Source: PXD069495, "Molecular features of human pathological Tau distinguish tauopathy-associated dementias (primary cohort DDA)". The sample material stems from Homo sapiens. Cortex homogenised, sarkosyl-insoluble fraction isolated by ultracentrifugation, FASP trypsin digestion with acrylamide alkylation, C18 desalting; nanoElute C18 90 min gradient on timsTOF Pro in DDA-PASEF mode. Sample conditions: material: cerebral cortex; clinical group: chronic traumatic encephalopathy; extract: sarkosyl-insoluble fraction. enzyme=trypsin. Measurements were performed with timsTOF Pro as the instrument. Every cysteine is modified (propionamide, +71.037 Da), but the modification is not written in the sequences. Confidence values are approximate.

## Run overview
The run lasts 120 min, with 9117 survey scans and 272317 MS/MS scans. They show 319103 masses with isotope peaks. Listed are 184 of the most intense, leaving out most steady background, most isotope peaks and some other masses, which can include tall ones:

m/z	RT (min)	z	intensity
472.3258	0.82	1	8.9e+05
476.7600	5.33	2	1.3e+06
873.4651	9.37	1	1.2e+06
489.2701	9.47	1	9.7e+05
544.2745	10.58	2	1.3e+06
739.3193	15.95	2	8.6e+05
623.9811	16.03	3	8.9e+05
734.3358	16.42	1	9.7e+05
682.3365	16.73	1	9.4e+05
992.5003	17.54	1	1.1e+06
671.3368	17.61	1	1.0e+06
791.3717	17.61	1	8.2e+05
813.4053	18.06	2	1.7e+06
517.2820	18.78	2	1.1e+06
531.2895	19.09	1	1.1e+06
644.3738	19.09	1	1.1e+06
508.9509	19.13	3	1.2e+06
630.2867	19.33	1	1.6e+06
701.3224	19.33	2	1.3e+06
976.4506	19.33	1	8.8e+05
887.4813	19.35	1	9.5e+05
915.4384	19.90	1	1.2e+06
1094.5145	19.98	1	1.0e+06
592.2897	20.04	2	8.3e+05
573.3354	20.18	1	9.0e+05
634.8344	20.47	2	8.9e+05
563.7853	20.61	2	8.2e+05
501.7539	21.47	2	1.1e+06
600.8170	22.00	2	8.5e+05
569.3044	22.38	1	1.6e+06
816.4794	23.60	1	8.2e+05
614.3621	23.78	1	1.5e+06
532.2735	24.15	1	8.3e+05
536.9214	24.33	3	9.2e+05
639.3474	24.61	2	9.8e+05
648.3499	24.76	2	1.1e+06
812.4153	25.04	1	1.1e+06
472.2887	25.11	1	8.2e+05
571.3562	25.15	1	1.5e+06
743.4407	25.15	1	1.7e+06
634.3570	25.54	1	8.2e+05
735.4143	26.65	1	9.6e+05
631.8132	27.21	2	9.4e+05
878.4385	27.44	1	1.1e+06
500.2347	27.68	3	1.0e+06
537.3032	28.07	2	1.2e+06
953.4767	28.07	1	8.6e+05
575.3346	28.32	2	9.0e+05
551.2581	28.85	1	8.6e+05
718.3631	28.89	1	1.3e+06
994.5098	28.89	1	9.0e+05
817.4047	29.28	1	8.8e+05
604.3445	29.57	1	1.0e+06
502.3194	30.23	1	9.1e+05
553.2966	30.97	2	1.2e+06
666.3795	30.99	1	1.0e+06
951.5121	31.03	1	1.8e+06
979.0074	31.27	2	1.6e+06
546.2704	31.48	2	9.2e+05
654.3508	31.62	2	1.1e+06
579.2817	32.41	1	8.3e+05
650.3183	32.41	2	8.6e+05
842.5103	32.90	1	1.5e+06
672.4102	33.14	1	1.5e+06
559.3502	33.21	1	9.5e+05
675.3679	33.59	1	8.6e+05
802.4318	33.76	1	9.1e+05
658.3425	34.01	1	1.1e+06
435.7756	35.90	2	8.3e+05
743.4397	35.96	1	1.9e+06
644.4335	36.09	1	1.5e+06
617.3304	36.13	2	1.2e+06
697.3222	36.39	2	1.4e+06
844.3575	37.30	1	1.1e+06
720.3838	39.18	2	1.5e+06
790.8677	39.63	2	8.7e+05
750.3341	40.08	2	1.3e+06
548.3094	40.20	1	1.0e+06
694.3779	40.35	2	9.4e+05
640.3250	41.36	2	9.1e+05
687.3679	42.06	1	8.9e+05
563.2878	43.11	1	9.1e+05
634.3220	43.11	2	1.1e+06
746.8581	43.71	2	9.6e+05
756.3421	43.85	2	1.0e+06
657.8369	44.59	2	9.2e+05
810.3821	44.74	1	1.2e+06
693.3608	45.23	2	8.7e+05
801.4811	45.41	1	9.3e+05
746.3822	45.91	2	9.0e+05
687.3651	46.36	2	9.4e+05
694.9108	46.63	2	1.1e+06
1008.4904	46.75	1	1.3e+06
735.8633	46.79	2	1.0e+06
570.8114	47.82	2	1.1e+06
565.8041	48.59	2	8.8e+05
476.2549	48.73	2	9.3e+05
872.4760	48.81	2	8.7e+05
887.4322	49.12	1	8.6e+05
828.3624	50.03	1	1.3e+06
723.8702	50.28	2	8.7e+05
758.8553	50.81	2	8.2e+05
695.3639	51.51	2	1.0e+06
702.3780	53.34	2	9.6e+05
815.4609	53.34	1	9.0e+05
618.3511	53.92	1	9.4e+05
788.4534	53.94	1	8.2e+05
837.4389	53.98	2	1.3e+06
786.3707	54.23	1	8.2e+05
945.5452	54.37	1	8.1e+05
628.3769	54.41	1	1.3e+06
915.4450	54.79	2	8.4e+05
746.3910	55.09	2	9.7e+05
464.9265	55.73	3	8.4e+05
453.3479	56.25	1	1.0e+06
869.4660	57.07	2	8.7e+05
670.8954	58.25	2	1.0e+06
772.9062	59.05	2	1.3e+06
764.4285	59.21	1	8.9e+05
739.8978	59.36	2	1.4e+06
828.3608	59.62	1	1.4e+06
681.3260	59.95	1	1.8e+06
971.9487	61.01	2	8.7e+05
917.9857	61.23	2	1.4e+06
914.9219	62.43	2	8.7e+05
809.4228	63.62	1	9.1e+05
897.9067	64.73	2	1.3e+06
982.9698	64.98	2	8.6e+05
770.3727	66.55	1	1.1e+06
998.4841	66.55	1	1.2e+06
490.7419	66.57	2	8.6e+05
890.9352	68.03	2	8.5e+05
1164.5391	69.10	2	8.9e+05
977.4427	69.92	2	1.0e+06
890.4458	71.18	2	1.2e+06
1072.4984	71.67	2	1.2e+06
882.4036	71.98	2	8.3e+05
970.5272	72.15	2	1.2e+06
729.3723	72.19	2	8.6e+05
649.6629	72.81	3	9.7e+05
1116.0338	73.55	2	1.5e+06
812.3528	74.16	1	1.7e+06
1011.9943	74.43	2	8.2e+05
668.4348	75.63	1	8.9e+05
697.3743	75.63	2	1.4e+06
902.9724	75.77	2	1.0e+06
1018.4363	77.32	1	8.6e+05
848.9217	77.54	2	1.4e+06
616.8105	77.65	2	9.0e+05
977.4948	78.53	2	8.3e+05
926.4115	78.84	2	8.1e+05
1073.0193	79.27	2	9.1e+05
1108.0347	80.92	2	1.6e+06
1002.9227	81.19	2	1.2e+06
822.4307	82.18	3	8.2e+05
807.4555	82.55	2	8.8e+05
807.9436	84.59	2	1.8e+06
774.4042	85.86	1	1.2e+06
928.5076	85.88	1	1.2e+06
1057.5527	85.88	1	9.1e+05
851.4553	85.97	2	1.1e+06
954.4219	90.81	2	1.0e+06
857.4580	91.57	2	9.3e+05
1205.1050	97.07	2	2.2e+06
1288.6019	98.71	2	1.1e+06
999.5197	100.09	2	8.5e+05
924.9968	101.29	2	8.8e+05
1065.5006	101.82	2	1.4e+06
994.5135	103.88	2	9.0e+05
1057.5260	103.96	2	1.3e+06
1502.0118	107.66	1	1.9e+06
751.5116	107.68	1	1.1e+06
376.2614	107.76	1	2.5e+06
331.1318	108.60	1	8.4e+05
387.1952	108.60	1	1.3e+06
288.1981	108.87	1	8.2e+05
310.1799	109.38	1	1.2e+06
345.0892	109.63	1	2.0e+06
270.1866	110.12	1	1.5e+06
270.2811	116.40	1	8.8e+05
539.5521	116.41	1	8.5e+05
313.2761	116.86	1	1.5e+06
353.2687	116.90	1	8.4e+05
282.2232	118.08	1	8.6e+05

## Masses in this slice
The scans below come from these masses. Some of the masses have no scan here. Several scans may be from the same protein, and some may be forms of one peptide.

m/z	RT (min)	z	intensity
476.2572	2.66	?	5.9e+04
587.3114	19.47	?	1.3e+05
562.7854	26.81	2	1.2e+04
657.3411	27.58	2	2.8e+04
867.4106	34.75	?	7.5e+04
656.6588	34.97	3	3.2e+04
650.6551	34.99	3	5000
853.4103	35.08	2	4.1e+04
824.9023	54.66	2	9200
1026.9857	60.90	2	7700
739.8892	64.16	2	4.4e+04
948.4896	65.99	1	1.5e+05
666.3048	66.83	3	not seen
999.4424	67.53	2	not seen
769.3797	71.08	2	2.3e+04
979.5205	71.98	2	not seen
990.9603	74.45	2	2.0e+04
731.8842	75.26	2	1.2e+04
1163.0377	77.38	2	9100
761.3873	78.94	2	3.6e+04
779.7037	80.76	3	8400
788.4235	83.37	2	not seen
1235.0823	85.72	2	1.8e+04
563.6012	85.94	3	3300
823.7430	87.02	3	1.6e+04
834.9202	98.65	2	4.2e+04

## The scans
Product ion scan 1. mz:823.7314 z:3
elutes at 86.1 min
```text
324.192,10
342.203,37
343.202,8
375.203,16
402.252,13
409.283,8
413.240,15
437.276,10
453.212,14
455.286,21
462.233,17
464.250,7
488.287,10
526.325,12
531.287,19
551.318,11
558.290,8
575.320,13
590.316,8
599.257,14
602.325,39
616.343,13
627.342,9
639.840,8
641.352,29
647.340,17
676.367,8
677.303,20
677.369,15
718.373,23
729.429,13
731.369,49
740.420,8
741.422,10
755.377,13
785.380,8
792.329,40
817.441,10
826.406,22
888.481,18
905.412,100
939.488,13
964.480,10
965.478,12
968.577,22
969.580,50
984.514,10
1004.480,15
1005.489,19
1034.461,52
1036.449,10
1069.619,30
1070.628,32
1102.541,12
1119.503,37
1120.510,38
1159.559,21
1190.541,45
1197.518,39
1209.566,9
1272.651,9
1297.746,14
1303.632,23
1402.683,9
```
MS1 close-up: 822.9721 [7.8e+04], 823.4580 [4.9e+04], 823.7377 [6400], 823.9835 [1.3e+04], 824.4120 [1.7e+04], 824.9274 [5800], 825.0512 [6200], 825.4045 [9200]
Matched peaks:
* 905.412 = y7
* 1034.461 = y8
* 731.369 = y6
* 602.325 = y5
* 1197.518 = y9
* 1159.559 = b10
* 531.287 = y4
* 375.203 = b3
* 599.257 = y9²⁺
* 453.212 = y7²⁺
* 616.343 = b5
* 729.429 = b6
* 402.252 = y3
* 1102.541 = b9
* 488.287 = b4
* 1272.651 = b11
Top candidate: IFNIQLEDEGIYECEAENIR
Probability: 99%
Close rivals: nothing close
From: Contactin-1 (CNTN1, Q12860)

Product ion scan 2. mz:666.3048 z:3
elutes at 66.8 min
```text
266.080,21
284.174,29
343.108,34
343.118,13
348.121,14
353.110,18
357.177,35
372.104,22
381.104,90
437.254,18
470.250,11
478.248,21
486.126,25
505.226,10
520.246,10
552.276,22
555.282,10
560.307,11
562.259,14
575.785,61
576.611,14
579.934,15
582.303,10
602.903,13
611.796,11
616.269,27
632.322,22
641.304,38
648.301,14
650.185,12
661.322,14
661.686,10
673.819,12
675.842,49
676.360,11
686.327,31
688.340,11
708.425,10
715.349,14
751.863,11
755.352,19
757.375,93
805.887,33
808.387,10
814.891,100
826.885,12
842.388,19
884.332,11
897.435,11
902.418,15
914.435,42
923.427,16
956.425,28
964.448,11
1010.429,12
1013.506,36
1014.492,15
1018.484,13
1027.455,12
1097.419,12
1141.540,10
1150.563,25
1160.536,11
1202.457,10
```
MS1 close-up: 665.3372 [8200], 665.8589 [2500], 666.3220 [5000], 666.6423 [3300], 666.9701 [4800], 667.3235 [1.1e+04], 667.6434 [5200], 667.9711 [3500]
Matched peaks:
* 641.304 = y5
* 357.177 = b4
* 956.425 = y8
* 478.248 = y4
* 755.352 = y6
* 562.259 = y10-NH3²⁺
* 1027.455 = y9
* 1010.429 = y9-NH3
* 520.246 = b5
* 505.226 = y9-H2O²⁺
Top candidate: DAGIYYCLASNNYGM[Oxidation]VR
Probability: 90%
Close rivals: nothing close
From: Contactin-1 (CNTN1, Q12860)

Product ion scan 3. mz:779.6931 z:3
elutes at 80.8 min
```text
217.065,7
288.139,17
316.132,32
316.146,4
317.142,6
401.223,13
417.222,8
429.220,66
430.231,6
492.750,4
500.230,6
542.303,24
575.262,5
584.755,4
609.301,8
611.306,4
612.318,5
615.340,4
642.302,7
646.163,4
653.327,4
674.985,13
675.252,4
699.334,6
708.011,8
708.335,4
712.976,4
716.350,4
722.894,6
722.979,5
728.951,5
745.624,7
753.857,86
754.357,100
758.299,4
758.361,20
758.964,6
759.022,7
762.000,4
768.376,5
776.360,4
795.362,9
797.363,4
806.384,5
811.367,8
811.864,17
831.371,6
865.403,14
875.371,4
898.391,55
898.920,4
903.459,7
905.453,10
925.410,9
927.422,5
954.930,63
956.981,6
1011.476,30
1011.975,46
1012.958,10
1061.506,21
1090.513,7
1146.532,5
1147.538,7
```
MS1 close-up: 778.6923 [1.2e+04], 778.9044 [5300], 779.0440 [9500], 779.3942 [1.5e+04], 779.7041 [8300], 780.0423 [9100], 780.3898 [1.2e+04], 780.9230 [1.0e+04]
Matched peaks:
* 754.357 = y12²⁺ 13C
* 753.857 = y12²⁺
* 429.220 = b4
* 954.930 = y15²⁺
* 898.391 = y14²⁺
* 1011.975 = y16²⁺ 13C
* 316.132 = b3
* 1011.476 = y16²⁺
* 542.303 = b5
* 288.139 = a3
* 865.403 = y7
* 401.223 = a4
* 811.367 = y13²⁺
* 217.065 = b2
* 642.302 = internal-PPYHF
* 831.371 = b7
* 575.262 = y9²⁺
* 776.360 = b13-H2O²⁺
* 716.350 = b6
* 653.327 = y5
Top candidate: [Formyl]-GMVLLCDPPYHFPDDLSYR
Probability: 80%
Close rivals: nothing close
From: Contactin-1 (CNTN1, Q12860), if the peptide is right

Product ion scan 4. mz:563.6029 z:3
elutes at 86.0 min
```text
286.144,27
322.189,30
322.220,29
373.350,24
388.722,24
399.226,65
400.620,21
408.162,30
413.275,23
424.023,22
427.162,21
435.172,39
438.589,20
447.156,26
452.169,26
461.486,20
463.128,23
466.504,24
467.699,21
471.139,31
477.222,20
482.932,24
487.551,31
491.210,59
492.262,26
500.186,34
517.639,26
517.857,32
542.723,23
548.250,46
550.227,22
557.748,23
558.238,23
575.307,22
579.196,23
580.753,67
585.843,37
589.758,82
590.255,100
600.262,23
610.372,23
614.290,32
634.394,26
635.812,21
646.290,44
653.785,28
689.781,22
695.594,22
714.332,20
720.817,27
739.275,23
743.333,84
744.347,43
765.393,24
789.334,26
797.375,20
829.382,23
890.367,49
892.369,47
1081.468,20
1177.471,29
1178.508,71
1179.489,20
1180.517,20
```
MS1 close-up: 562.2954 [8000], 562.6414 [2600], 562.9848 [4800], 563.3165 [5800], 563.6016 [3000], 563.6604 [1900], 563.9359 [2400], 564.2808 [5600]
Matched peaks:
* 743.333 = y5
* 399.226 = b4
* 890.367 = y6
* 614.290 = y4
* 322.189 = y2
* 286.144 = b3
Top candidate: AVDLIPW[Trp->Kynurenin]M[Oxidation]EYEFR
Probability: 40%
Close rivals: nothing close
From: Contactin-1 (CNTN1, Q12860), if the peptide is right

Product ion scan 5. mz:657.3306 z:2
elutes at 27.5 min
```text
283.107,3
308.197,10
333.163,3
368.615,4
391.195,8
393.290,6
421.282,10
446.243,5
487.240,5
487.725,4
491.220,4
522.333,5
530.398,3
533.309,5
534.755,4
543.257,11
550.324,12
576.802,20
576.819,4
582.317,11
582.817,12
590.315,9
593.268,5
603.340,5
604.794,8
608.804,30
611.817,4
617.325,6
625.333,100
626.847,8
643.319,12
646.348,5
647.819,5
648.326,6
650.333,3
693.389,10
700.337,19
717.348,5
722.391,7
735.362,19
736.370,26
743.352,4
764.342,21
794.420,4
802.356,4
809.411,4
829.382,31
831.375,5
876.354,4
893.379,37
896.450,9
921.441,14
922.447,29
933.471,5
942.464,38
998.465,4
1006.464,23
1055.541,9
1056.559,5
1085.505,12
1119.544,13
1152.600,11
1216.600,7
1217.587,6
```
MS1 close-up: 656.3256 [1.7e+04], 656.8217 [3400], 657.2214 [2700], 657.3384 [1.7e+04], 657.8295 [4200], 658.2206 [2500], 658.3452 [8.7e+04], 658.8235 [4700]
Matched peaks:
* 625.333 = p-CH4SO²⁺
* 942.464 = y9-CH4SO
* 893.379 = y8
* 829.382 = y8-CH4SO
* 608.804 = y11²⁺
* 1006.464 = y9
* 764.342 = y7
* 576.802 = y11-CH4SO²⁺
* 700.337 = y7-CH4SO
* 1119.544 = y10
* 550.324 = b5
* 643.319 = y6-CH4SO
* 1152.600 = y11-CH4SO
* 421.282 = b4
* 308.197 = b3
* 1216.600 = y11
* 648.326 = p-H2O²⁺
* 522.333 = a5
* 933.471 = b9-CH4SO
* 593.268 = y5
* 876.354 = y8-NH3
Top candidate: PPIIEGNM[Oxidation]EAAR
Probability: 99%
Close rivals: nothing close
From: Contactin-1 (CNTN1, Q12860)

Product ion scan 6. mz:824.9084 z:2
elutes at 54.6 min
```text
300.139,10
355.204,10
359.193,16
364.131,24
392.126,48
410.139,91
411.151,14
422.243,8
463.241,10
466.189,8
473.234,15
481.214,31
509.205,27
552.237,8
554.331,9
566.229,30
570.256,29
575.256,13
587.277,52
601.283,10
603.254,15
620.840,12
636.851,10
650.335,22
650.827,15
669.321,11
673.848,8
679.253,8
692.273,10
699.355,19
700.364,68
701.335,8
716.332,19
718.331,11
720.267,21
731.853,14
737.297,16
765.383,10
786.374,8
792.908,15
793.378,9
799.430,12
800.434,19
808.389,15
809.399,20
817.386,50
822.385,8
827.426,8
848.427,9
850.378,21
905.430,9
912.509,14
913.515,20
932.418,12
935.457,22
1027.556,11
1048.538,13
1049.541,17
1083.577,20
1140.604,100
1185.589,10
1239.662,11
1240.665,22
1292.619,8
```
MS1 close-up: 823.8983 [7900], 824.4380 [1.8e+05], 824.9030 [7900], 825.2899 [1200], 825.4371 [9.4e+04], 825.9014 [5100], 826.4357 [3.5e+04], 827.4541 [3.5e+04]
Matched peaks:
* 1140.604 = y11
* 410.139 = b3
* 700.364 = y6
* 587.277 = y5
* 392.126 = b3-H2O
* 481.214 = a4
* 566.229 = b5
* 570.256 = y5-NH3
* 509.205 = b4
* 850.378 = b8
* 720.267 = b7-NH3
* 1083.577 = y10
* 359.193 = y3
* 737.297 = b7
* 473.234 = y4
* 912.509 = y8
* 799.430 = y7
* 932.418 = b9-NH3
* 1239.662 = y12
* 822.385 = a8
Top candidate: [Formyl]-YSMVGGNLVINNPDK
Probability: 80%
Close rivals: YS[Formyl]MVGGNLVINNPDK [5%]
The peaks do not settle the modification site.
From: Contactin-1 (CNTN1, Q12860)

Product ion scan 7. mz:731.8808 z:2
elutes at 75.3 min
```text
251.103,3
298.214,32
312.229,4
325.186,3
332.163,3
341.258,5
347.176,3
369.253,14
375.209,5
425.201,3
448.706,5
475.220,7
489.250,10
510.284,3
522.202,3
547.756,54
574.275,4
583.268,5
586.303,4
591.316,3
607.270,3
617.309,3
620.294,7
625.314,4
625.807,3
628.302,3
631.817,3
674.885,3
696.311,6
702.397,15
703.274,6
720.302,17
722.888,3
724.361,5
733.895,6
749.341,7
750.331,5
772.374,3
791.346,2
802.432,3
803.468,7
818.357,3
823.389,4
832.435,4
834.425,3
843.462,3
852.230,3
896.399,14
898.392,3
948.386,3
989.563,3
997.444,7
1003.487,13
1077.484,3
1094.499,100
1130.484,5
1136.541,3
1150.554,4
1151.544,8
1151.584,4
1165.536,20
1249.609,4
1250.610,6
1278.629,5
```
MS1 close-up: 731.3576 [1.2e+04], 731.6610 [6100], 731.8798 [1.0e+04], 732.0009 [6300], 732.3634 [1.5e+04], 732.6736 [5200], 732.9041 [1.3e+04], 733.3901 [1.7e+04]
Matched peaks:
* 1094.499 = y9
* 547.756 = y9²⁺
* 298.214 = b3
* 1165.536 = y10
* 720.302 = internal-PTFEMN
* 369.253 = b4
* 896.399 = y7
* 489.250 = y4
* 749.341 = y6
* 620.294 = y5
* 997.444 = y8
* 475.220 = internal-PTFE
* 375.209 = y3
* 341.258 = a4
* 583.268 = y10²⁺
* 1278.629 = y11
* 448.706 = y7²⁺
* 574.275 = y10-H2O²⁺
* 843.462 = b8
* 522.202 = internal-FEMN
* 1077.484 = y9-NH3
Top candidate: LALAPTFEMNPMK
Probability: 99%
Close rivals: nothing close
From: Contactin-1 (CNTN1, Q12860)

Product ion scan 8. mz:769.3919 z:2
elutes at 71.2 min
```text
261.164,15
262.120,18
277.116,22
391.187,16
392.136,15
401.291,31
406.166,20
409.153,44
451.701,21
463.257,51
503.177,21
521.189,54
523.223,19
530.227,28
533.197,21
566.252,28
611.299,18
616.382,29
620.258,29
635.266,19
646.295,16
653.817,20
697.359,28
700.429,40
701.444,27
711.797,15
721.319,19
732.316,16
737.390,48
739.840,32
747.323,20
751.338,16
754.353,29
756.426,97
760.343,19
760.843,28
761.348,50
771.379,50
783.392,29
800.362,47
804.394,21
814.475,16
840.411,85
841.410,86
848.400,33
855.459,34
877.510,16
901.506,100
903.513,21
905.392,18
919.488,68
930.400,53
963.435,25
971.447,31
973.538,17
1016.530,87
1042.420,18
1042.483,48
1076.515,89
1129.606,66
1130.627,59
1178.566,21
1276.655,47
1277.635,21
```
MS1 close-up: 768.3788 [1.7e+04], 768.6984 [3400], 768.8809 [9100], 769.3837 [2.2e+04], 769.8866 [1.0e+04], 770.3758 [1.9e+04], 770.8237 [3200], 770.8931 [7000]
Matched peaks:
* 901.506 = y8
* 1016.530 = y9
* 1129.606 = y10
* 737.390 = p-CH4SO²⁺
* 1276.655 = y11
* 409.153 = b3
* 700.429 = y6
* 401.291 = y3
* 262.120 = b2
* 814.475 = y7
Top candidate: NFM[Oxidation]LDSNGELLIR
Probability: 99%
Close rivals: nothing close
From: Contactin-1 (CNTN1, Q12860)
Probably co-isolated: ASSHSTDLMEAMAMGSVEASYK, charge 3, m/z 768.34; its peaks: y8 840.411, b9 930.400, y9 971.447, y10 1042.483

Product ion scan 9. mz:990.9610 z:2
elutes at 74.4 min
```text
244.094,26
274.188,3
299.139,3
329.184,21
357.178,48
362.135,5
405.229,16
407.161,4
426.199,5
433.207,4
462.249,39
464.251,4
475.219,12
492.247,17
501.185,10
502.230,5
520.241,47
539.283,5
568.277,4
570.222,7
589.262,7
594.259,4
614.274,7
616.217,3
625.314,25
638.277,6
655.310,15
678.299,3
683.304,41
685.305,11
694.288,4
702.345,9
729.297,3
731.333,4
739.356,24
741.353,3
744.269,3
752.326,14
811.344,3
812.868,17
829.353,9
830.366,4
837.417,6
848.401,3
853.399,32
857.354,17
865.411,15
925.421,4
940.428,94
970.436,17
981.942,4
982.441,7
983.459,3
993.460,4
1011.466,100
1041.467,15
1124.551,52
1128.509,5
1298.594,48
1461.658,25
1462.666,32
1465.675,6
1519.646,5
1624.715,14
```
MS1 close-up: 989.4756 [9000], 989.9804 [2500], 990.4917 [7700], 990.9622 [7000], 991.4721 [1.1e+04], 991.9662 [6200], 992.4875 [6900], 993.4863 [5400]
Compared with scan 2, this peptide measures about 15.99 Da lighter. Recurring here: scan 2's b4 and b5. Moved by the same mass: scan 2's y5 to 625.314, y6 to 739.356, y8 to 940.428, y9 to 1011.466.
Matched peaks:
* 1011.466 = y9
* 940.428 = y8
* 1124.551 = y10
* 1298.594 = y11
* 357.178 = b4
* 520.241 = b5
* 683.304 = b6
* 462.249 = y4
* 853.399 = y7
* 1462.666 = y12 13C
* 244.094 = b3
* 1461.658 = y12
* 625.314 = y5
* 739.356 = y6
* 329.184 = a4
* 970.436 = b8
* 857.354 = b7
* 492.247 = a5
* 812.868 = y13²⁺
* 405.229 = y3
* 655.310 = a6
* 1041.467 = b9
* 1624.715 = y13
* 829.353 = a7
* 982.441 = p-NH3²⁺
* 1128.509 = b10
* 502.230 = b5-H2O
* 1519.646 = b13
* 993.460 = y9-H2O
* 731.333 = y12²⁺
* 981.942 = p-H2O²⁺
* 274.188 = y2
Top candidate: DAGIYYCLASNNYGMVR
Probability: 99%
Close rivals: nothing close
From: Contactin-1 (CNTN1, Q12860)

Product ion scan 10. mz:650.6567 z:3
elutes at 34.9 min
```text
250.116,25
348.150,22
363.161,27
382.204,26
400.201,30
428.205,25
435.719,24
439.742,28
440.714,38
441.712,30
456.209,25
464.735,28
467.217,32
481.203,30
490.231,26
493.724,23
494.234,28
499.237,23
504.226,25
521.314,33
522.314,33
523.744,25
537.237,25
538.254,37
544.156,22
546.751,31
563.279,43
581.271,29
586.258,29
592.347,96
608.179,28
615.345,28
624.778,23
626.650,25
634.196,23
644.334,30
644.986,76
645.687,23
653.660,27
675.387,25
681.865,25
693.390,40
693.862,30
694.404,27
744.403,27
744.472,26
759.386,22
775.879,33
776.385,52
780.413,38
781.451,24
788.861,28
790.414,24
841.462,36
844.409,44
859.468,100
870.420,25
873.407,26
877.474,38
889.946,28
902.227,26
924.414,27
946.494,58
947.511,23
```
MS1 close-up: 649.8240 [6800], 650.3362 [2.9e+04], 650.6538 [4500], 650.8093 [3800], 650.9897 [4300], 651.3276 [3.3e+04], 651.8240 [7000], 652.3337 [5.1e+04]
Matched peaks:
* 859.468 = y8-H2O
* 592.347 = y5
* 644.986 = p-NH3³⁺
* 946.494 = y9
* 776.385 = y14²⁺ 13C
* 844.409 = y15²⁺
* 693.390 = y6
* 877.474 = y8
* 780.413 = y7
* 775.879 = y14²⁺
* 521.314 = y4
* 400.201 = b3
* 788.861 = b14²⁺
* 873.407 = b7
* 382.204 = y7-NH3²⁺
* 428.205 = b7-H2O²⁺
* 537.237 = b9²⁺
* 675.387 = y6-H2O
* 493.724 = b8-H2O²⁺
Top candidate: YVHKDETMS[Dehydrated]PSTAFQVK
Probability: 55%
Close rivals: YVHKDET[Dehydrated]MSPSTAFQVK [15%]; YVHKD[Dehydrated]ETMSPSTAFQVK [10%]; YVHKDE[Dehydrated]TMSPSTAFQVK [5%]
The peaks do not settle the modification site.
From: Contactin-1 (CNTN1, Q12860)

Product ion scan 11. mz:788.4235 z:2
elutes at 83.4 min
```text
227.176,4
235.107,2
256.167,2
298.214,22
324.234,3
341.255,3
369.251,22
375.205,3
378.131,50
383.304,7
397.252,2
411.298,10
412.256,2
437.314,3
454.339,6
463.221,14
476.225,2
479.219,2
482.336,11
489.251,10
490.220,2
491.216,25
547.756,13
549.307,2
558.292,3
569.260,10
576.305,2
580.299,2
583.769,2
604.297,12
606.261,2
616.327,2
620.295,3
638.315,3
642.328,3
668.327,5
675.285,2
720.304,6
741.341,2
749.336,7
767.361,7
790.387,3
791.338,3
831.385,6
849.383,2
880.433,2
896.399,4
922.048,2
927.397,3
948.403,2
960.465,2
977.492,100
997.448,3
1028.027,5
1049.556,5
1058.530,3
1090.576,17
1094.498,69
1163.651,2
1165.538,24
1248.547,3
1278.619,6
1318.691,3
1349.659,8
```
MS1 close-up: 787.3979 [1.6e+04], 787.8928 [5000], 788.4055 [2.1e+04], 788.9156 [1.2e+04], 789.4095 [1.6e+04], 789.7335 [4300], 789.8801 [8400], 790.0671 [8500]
Compared with scan 7, this peptide measures about 113.09 Da heavier. Recurring here: scan 7's y5, y6, y7, y8, y9, y9²⁺, y10 and y11. Shifted by that mass: scan 7's b3 to 411.298 (b4 here), b4 to 482.336 (b5 here).
Matched peaks:
* 1094.498 = y9
* 1165.538 = y10
* 369.251 = internal-LALA
* 298.214 = b3
* 547.756 = y9²⁺
* 482.336 = b5
* 411.298 = b4
* 489.251 = y4
* 1349.659 = y12
* 383.304 = a4
* 749.336 = y6
* 454.339 = a5
* 1278.619 = y11
* 720.304 = internal-PTFEMN
* 896.399 = y7
* 227.176 = b2
* 375.205 = y3
* 620.295 = y5
* 997.448 = y8
* 256.167 = internal-ALA
* 490.220 = y8-H2O²⁺
* 606.261 = internal-PTFEM
Top candidate: ILALAPTFEMNPMK
Probability: 99%
Close rivals: nothing close
From: Contactin-1 (CNTN1, Q12860)

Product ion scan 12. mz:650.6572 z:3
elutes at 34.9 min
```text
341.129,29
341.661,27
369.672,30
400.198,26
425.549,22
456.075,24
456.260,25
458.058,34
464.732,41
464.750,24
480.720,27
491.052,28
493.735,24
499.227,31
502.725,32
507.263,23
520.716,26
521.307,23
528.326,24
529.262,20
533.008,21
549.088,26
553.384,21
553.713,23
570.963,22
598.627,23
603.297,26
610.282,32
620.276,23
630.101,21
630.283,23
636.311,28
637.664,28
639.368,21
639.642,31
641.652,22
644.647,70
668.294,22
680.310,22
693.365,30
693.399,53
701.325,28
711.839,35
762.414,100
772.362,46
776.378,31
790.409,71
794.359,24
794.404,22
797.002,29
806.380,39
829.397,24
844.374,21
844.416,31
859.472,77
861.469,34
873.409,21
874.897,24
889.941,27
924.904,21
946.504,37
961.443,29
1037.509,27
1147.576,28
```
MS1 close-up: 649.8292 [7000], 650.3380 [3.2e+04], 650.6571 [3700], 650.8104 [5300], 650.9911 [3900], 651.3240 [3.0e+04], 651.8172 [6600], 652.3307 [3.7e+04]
Matched peaks:
* 762.414 = y7
* 859.472 = y8
* 644.647 = p-H2O³⁺
* 693.399 = y6
* 772.362 = b6
* 946.504 = y9
* 711.839 = y13²⁺
* 502.725 = b8²⁺
* 844.416 = y15²⁺
* 400.198 = b3
* 464.750 = y9-H2O²⁺
* 620.276 = b11-H2O²⁺
* 521.307 = y4
* 873.409 = b7
* 844.374 = b15-NH3²⁺
Top candidate: YVHKDETMSPS[Dehydrated]TAFQVK
Probability: 75%
Close rivals: YVHKDETMSPST[Dehydrated]AFQVK [15%]
The peaks do not settle the modification site.
From: Contactin-1 (CNTN1, Q12860)

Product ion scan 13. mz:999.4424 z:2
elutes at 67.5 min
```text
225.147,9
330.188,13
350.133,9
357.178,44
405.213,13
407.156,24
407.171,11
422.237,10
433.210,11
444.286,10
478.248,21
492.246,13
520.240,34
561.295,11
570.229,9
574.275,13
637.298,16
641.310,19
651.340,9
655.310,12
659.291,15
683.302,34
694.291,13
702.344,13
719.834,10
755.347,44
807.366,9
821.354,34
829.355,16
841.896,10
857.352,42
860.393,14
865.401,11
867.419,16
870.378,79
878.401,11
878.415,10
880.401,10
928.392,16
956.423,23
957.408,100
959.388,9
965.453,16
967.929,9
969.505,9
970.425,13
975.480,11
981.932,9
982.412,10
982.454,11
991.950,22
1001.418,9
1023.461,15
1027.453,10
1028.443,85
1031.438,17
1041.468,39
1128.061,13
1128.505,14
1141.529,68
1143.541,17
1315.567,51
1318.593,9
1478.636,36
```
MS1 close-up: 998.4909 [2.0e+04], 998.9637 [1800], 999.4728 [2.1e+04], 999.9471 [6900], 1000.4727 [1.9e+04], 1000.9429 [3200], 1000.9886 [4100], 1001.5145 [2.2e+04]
Against scan 2, this peptide measures about 0.98 Da heavier. Shared peaks include that scan's b4, b5, y4, y5 and y6. Shifted by that mass: that scan's y8 to 957.408, y9 to 1028.443.
Matched peaks:
* 957.408 = y8
* 1028.443 = y9
* 870.378 = y7
* 1141.529 = y10
* 1315.567 = y11
* 755.347 = y6
* 357.178 = b4
* 857.352 = b7
* 1041.468 = b9
* 1478.636 = y12
* 683.302 = b6
* 821.354 = y13²⁺
* 520.240 = b5
* 478.248 = y4
* 641.310 = y5
* 829.355 = a7
* 1023.461 = b9-H2O
* 1128.505 = b10
* 405.213 = internal-AGIY
* 970.425 = b8
* 492.246 = a5
* 655.310 = a6
Top candidate: DAGIYYCLASN[Deamidated]NYGM[Oxidation]VR
Probability: 95%
Close rivals: nothing close
From: Contactin-1 (CNTN1, Q12860)

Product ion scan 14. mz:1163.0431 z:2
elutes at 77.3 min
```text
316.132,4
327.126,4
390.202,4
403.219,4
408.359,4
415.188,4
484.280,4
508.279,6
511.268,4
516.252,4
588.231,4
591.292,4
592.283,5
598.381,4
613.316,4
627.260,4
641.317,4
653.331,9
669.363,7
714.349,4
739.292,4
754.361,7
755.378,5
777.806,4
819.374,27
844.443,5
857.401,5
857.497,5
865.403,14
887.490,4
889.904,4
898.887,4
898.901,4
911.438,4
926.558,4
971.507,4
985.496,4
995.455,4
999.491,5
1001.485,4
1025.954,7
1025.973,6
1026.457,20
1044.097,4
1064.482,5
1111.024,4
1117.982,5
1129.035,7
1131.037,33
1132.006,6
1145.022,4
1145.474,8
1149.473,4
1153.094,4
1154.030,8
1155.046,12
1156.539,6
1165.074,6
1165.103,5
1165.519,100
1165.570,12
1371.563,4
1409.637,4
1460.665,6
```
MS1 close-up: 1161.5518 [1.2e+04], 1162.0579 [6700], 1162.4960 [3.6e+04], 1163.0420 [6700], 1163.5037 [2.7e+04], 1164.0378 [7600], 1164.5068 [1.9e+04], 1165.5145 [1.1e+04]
Matched peaks:
* 1131.037 = p-CH4SO²⁺
* 819.374 = b7
* 865.403 = y7
* 653.331 = y5
* 1154.030 = p-H2O²⁺
* 1460.665 = b12
* 755.378 = b7-CH4SO
* 1409.637 = y11
* 995.455 = b9-H2O
Top candidate: GM[Oxidation]VLLCDPPYHFPDDLSYR
Probability: 60%
Close rivals: nothing close
From: Contactin-1 (CNTN1, Q12860), if the peptide is right

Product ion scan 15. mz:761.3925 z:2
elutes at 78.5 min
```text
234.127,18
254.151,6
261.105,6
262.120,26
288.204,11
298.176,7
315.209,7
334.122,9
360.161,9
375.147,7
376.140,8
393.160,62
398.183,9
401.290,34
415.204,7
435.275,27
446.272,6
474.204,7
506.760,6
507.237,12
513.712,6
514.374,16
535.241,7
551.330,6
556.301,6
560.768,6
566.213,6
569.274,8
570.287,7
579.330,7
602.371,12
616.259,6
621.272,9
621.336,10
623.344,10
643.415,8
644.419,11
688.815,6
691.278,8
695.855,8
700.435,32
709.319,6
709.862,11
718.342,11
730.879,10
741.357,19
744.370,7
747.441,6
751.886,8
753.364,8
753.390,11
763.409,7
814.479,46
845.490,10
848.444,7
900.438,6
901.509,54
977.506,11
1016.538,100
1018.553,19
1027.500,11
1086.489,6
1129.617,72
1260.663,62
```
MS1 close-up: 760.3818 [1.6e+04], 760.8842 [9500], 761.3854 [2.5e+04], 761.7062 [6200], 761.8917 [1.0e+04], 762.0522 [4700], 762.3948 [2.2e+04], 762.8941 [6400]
Compared with scan 8, this peptide measures about 16.00 Da lighter. Shared peaks include that scan's b2, y3, y6, y7, y8, y9 and y10. Moved by the same mass: that scan's b3 to 393.160, y11 to 1260.663.
Matched peaks:
* 1016.538 = y9
* 1129.617 = y10
* 393.160 = b3
* 1260.663 = y11
* 901.509 = y8
* 814.479 = y7
* 401.290 = y3
* 700.435 = y6
* 262.120 = b2
* 234.127 = a2
* 514.374 = y4
* 288.204 = y2
* 621.272 = b5
* 360.161 = internal-MLD
* 643.415 = y5
* 695.855 = y12-NH3²⁺
* 691.278 = b6-NH3
* 375.147 = b3-H2O
Top candidate: NFMLDSNGELLIR
Probability: 99%
Close rivals: nothing close
From: Contactin-1 (CNTN1, Q12860)

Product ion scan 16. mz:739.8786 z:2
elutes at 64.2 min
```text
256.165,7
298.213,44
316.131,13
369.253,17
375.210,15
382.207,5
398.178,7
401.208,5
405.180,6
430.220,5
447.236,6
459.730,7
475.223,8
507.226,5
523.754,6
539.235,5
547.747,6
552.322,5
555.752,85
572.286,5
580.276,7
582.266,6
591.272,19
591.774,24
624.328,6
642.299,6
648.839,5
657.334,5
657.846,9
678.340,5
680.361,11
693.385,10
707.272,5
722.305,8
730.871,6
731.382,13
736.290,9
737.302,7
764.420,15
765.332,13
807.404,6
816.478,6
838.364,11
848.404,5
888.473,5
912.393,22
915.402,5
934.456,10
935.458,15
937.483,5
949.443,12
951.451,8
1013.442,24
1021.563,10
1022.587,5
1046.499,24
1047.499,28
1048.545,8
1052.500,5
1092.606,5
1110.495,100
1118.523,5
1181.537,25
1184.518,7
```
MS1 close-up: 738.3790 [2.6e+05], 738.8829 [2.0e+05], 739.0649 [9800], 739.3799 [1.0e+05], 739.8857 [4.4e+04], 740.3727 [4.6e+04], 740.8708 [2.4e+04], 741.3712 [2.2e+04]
Against scan 7, this peptide measures about 16.00 Da heavier. Recurring here: scan 7's b3, b4 and y3. Moved by the same mass, divided by the ion's charge: that scan's y6 to 765.332, y7 to 912.393, y8 to 1013.442, y9 to 1110.495, y9²⁺ to 555.752.
Matched peaks:
* 1110.495 = y9
* 555.752 = y9²⁺
* 298.213 = b3
* 1047.499 = y9-CH4SO 13C
* 1181.537 = y10
* 1013.442 = y8
* 591.774 = y10²⁺ 13C
* 1046.499 = y9-CH4SO
* 912.393 = y7
* 591.272 = y10²⁺
* 369.253 = b4
* 375.210 = y3
* 765.332 = y6
* 949.443 = y8-CH4SO
* 475.223 = internal-PTFE
* 256.165 = internal-ALA
* 523.754 = y9-CH4SO²⁺
* 730.871 = p-H2O²⁺
* 582.266 = y10-H2O²⁺
* 848.404 = y7-CH4SO
* 572.286 = y5-CH4SO
* 507.226 = y8²⁺
Top candidate: LALAPTFEM[Oxidation]NPMK
Probability: 95%
Close rivals: nothing close
From: Contactin-1 (CNTN1, Q12860)

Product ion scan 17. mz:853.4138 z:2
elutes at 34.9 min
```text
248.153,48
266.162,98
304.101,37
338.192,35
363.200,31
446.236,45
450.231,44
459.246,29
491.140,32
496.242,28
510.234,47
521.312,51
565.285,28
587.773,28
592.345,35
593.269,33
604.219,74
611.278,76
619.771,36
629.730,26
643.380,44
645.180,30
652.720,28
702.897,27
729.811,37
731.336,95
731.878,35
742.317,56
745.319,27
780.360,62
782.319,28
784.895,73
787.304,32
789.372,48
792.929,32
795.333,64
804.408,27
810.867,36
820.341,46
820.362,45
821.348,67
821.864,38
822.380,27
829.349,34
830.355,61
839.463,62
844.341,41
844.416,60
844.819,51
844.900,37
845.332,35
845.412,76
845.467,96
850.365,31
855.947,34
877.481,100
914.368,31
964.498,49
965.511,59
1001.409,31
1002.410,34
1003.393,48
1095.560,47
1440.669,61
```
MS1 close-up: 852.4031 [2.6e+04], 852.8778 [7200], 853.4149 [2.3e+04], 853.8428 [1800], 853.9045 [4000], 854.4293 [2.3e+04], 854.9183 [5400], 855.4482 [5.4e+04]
Matched peaks:
* 877.481 = y8
* 266.162 = b2
* 611.278 = b5
* 784.895 = y14²⁺
* 780.360 = b14²⁺
* 1440.669 = y13
* 844.416 = p-H2O²⁺
* 742.317 = b6
* 521.312 = y4
* 964.498 = y9
* 248.153 = b2-H2O
* 510.234 = b4
* 1095.560 = y10
* 844.900 = p-NH3²⁺
* 592.345 = y5
* 829.349 = b7
* 593.269 = b11²⁺
Top candidate: HKDETMSPSTAFQVK
Probability: 99%
Close rivals: nothing close
From: Contactin-1 (CNTN1, Q12860)

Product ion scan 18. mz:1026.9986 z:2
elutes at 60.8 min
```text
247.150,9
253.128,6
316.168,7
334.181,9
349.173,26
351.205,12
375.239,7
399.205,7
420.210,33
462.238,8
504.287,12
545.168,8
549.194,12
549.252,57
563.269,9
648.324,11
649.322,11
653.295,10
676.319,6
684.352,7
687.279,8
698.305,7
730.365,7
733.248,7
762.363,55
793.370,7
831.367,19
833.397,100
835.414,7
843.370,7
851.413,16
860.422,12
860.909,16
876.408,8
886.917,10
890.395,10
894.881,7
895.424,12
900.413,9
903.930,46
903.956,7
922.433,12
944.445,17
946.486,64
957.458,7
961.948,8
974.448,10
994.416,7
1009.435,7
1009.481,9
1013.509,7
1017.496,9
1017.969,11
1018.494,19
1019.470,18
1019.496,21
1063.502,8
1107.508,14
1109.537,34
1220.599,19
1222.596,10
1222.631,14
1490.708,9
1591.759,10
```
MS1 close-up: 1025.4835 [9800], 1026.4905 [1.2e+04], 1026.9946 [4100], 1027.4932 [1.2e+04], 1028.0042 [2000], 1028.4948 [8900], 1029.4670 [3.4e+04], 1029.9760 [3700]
Matched peaks:
* 833.397 = y8
* 946.486 = y9
* 549.252 = y5
* 762.363 = y7
* 903.930 = y17²⁺
* 1109.537 = y10
* 420.210 = y4
* 349.173 = y3
* 1018.494 = p-NH3²⁺
* 1220.599 = b11
* 831.367 = b8
* 944.445 = b9
* 851.413 = y16-H2O²⁺
* 1222.631 = y11
* 1107.508 = b10
* 860.422 = y16²⁺
* 895.424 = y17-NH3²⁺
* 648.324 = y6
* 1591.759 = y15
* 334.181 = b3
* 1490.708 = y14
* 462.238 = b4
* 316.168 = b3-H2O
Top candidate: FVSQTN[Ammonia-loss]GNLYIANVEASDK
Probability: 35%
Close rivals: FVSQTNGN[Ammonia-loss]LYIANVEASDK [35%]
The peaks do not settle the modification site.
From: Contactin-1 (CNTN1, Q12860), if the peptide is right

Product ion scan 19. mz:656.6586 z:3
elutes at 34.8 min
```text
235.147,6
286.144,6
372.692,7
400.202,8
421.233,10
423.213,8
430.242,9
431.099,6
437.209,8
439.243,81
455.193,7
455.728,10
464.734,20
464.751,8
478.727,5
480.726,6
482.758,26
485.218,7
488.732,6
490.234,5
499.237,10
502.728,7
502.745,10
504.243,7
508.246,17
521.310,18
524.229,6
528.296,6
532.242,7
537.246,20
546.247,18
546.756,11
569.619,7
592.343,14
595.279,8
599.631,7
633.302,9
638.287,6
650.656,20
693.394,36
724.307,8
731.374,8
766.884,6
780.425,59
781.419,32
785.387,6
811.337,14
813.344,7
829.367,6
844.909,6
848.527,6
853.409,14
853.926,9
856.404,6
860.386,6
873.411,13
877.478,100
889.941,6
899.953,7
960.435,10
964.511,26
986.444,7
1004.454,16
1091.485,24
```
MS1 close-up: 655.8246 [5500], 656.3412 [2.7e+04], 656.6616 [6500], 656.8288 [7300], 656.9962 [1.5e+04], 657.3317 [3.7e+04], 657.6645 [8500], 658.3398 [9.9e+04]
Against scan 17, the neutral mass is about 262.14 Da heavier. Shared peaks include scan 17's y4, y5, y8 and y9. Moved by the same mass: that scan's b2 to 528.296 (b4 here), b5 to 873.411 (b7 here), b6 to 1004.454 (b8 here), b7 to 1091.485 (b9 here).
Matched peaks:
* 877.478 = y8
* 439.243 = y8²⁺
* 780.425 = y7
* 693.394 = y6
* 482.758 = y9²⁺
* 964.511 = y9
* 1091.485 = b9
* 537.246 = b9-H2O²⁺
* 650.656 = p-H2O³⁺
* 546.247 = b9²⁺
* 521.310 = y4
* 1004.454 = b8
* 853.409 = y15²⁺
* 592.343 = y5
* 873.411 = b7
* 430.242 = y8-H2O²⁺
* 400.202 = b3
* 437.209 = b7²⁺
* 502.728 = b8²⁺
* 986.444 = b8-H2O
* 504.243 = internal-PSTAF
* 235.147 = a2
* 638.287 = b11²⁺
* 844.909 = y15-NH3²⁺
* 528.296 = b4
Top candidate: YVHKDETMSPSTAFQVK
Probability: 99%
Close rivals: nothing close
From: Contactin-1 (CNTN1, Q12860)

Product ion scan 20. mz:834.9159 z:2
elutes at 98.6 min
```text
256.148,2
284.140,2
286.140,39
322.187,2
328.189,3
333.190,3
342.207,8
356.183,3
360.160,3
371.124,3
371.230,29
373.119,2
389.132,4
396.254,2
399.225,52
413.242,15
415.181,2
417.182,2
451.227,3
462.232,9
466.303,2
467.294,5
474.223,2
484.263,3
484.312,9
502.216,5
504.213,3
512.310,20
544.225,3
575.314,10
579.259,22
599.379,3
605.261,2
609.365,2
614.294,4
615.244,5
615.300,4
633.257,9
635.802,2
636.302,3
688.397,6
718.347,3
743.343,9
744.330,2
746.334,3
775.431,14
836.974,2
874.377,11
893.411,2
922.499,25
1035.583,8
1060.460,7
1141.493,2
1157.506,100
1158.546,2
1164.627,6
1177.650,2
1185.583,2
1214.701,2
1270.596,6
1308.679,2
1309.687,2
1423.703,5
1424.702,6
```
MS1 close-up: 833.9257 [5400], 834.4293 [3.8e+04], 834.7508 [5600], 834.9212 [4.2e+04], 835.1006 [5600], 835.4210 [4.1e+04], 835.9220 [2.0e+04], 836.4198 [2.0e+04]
Matched peaks:
* 1157.506 = y8
* 399.225 = b4
* 286.140 = b3
* 371.230 = a4
* 579.259 = y8²⁺
* 512.310 = b5
* 874.377 = y6
* 743.343 = y5
* 484.312 = a5
* 1060.460 = y7
* 1270.596 = y9
* 614.294 = y4
* 544.225 = internal-PWME
* 451.227 = y3
* 328.189 = internal-VDL
* 636.302 = y9²⁺ 13C
* 415.181 = internal-PWM
* 284.140 = internal-PW
* 322.187 = y2
* 609.365 = b6
* 256.148 = internal-PW-CO
* 635.802 = y9²⁺
Top candidate: AVDLIPWMEYEFR
Probability: 99%
Close rivals: nothing close
From: Contactin-1 (CNTN1, Q12860)
Probably co-isolated: LMDGSEIFSLLESAR, charge 2, m/z 834.42; its peaks: y3 333.190, b3 360.160, b4 417.182, y4 462.232, b5 504.213, y5 575.314, b6 633.257, y6 688.397, y7 775.431, b8 893.411, y8 922.499, y9 1035.583, y10 1164.627, y12 1308.679, y13 1423.703

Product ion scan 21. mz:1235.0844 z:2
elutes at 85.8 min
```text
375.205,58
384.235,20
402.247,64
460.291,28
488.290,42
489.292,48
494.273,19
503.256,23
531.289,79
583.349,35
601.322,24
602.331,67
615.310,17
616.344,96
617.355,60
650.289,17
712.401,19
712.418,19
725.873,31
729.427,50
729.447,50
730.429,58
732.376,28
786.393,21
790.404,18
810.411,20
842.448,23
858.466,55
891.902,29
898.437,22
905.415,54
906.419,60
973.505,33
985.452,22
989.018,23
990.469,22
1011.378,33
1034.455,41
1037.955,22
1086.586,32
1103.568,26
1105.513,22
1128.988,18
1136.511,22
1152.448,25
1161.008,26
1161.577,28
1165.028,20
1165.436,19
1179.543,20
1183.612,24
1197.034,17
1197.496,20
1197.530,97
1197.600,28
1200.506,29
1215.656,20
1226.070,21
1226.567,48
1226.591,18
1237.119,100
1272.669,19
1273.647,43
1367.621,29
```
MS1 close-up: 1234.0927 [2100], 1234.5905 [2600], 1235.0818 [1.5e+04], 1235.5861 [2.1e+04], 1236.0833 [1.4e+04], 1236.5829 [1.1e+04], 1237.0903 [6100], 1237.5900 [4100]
The same neutral mass as scan 1, in a different charge state and at about the same time. Recurring here: scan 1's b6, b11, y3, y4, y5, y7, y8 and y9.
Matched peaks:
* 1197.530 = y9
* 616.344 = b5
* 531.289 = y4
* 602.331 = y5
* 402.247 = y3
* 906.419 = y7 13C
* 375.205 = b3
* 858.466 = b7
* 905.415 = y7
* 729.427 = b6
* 1226.567 = p-NH3²⁺
* 488.290 = b4
* 1034.455 = y8
* 973.505 = b8
* 1367.621 = y11
* 460.291 = a4
* 1226.070 = p-H2O²⁺
* 384.235 = y3-H2O
* 1272.669 = b11
* 712.401 = b6-NH3
Top candidate: IFNIQLEDEGIYECEAENIR
Probability: 99%
Close rivals: nothing close
From: Contactin-1 (CNTN1, Q12860)

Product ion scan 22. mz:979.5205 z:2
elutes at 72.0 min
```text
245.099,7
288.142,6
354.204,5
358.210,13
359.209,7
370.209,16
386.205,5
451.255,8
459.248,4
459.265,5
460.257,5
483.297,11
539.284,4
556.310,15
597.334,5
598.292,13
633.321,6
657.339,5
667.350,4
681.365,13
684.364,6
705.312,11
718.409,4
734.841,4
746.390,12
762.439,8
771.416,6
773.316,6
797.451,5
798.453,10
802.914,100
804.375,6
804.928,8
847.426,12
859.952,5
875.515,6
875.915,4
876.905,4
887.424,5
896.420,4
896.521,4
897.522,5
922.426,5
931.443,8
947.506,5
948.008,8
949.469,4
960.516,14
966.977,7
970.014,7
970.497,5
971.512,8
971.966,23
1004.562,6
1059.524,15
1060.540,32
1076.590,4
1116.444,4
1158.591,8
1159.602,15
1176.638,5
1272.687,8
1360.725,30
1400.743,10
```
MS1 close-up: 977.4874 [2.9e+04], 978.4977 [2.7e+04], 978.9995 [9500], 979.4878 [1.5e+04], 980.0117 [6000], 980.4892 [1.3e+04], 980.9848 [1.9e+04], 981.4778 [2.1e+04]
Matched peaks:
* 1360.725 = y14
* 1159.602 = y12-NH3
* 598.292 = b5
* 746.390 = y15²⁺
* 762.439 = y8
* 1004.562 = y10
* 875.515 = y9
* 1176.638 = y12
* 970.497 = p-H2O²⁺
Top candidate: [Formyl]-VLEPMPSTAEISTSGAVLK
Probability: 40%
Close rivals: nothing close
From: Contactin-1 (CNTN1, Q12860), if the peptide is right

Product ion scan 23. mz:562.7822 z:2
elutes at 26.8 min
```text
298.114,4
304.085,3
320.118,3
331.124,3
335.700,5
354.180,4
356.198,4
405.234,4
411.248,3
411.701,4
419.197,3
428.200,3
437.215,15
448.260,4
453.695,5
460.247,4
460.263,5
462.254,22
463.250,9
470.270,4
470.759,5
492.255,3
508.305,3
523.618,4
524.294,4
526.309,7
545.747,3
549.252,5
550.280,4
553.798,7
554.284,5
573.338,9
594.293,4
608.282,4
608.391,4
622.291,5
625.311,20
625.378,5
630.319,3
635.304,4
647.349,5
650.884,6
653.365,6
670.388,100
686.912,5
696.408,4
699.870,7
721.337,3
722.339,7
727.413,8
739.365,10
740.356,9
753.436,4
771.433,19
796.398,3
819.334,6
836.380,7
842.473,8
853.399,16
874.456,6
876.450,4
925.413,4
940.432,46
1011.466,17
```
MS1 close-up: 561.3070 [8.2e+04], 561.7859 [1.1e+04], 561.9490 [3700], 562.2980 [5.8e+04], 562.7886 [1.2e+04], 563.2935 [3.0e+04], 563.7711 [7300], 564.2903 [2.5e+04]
Against scan 9, this peptide measures about 856.36 Da lighter. Recurring here: that scan's y3, y4, y5, y6, y7, y8 and y9.
Matched peaks:
* 940.432 = y8
* 462.254 = y4
* 625.311 = y5
* 1011.466 = y9
* 853.399 = y7
* 739.365 = y6
* 836.380 = y7-NH3
* 722.339 = y6-NH3
* 405.234 = y3
* 608.282 = y5-NH3
Top candidate: LASNNYGMVR
Probability: 99%
Close rivals: nothing close
From: Contactin-1 (CNTN1, Q12860)

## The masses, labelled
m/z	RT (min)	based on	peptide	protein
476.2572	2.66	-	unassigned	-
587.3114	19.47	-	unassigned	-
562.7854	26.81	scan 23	LASNNYGMVR	CNTN1
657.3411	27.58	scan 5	PPIIEGNM[Oxidation]EAAR	CNTN1
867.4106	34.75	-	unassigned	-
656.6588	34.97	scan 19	YVHKDETMSPSTAFQVK	CNTN1
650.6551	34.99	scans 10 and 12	YVHKDETMSPS[Dehydrated]TAFQVK (site uncertain)	CNTN1
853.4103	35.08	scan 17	HKDETMSPSTAFQVK	CNTN1
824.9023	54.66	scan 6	[Formyl]-YSMVGGNLVINNPDK (site uncertain)	CNTN1
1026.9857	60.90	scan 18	FVSQTN[Ammonia-loss]GNLYIANVEASDK (only a guess)	CNTN1, if the peptide is right
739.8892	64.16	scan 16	LALAPTFEM[Oxidation]NPMK	CNTN1
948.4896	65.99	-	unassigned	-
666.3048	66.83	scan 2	DAGIYYCLASNNYGM[Oxidation]VR	CNTN1
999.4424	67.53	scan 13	DAGIYYCLASN[Deamidated]NYGM[Oxidation]VR	CNTN1
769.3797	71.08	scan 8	NFM[Oxidation]LDSNGELLIR	CNTN1
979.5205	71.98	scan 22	[Formyl]-VLEPMPSTAEISTSGAVLK (only a guess)	CNTN1, if the peptide is right
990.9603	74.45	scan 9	DAGIYYCLASNNYGMVR	CNTN1
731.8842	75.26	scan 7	LALAPTFEMNPMK	CNTN1
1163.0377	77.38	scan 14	GM[Oxidation]VLLCDPPYHFPDDLSYR (uncertain)	CNTN1, if the peptide is right
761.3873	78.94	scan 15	NFMLDSNGELLIR	CNTN1
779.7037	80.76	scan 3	[Formyl]-GMVLLCDPPYHFPDDLSYR (uncertain)	CNTN1, if the peptide is right
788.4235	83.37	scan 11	ILALAPTFEMNPMK	CNTN1
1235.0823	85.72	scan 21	IFNIQLEDEGIYECEAENIR	CNTN1
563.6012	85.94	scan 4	AVDLIPW[Trp->Kynurenin]M[Oxidation]EYEFR (only a guess)	CNTN1, if the peptide is right
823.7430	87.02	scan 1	IFNIQLEDEGIYECEAENIR	CNTN1
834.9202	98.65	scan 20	AVDLIPWMEYEFR	CNTN1

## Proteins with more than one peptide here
- Scans 1, 2, 5, 6, 7, 8, 9, 10, 11, 12, 13, 15, 16, 17, 19, 20, 21 and 23: 11 peptides of Contactin-1 (CNTN1, Q12860). These scans cover residues 91-105, 108-124, 297-316, 408-421, 559-571, 656-680 and 767-783 of its 1018 residues. Scans 3, 4, 14, 18 and 22 may belong here too.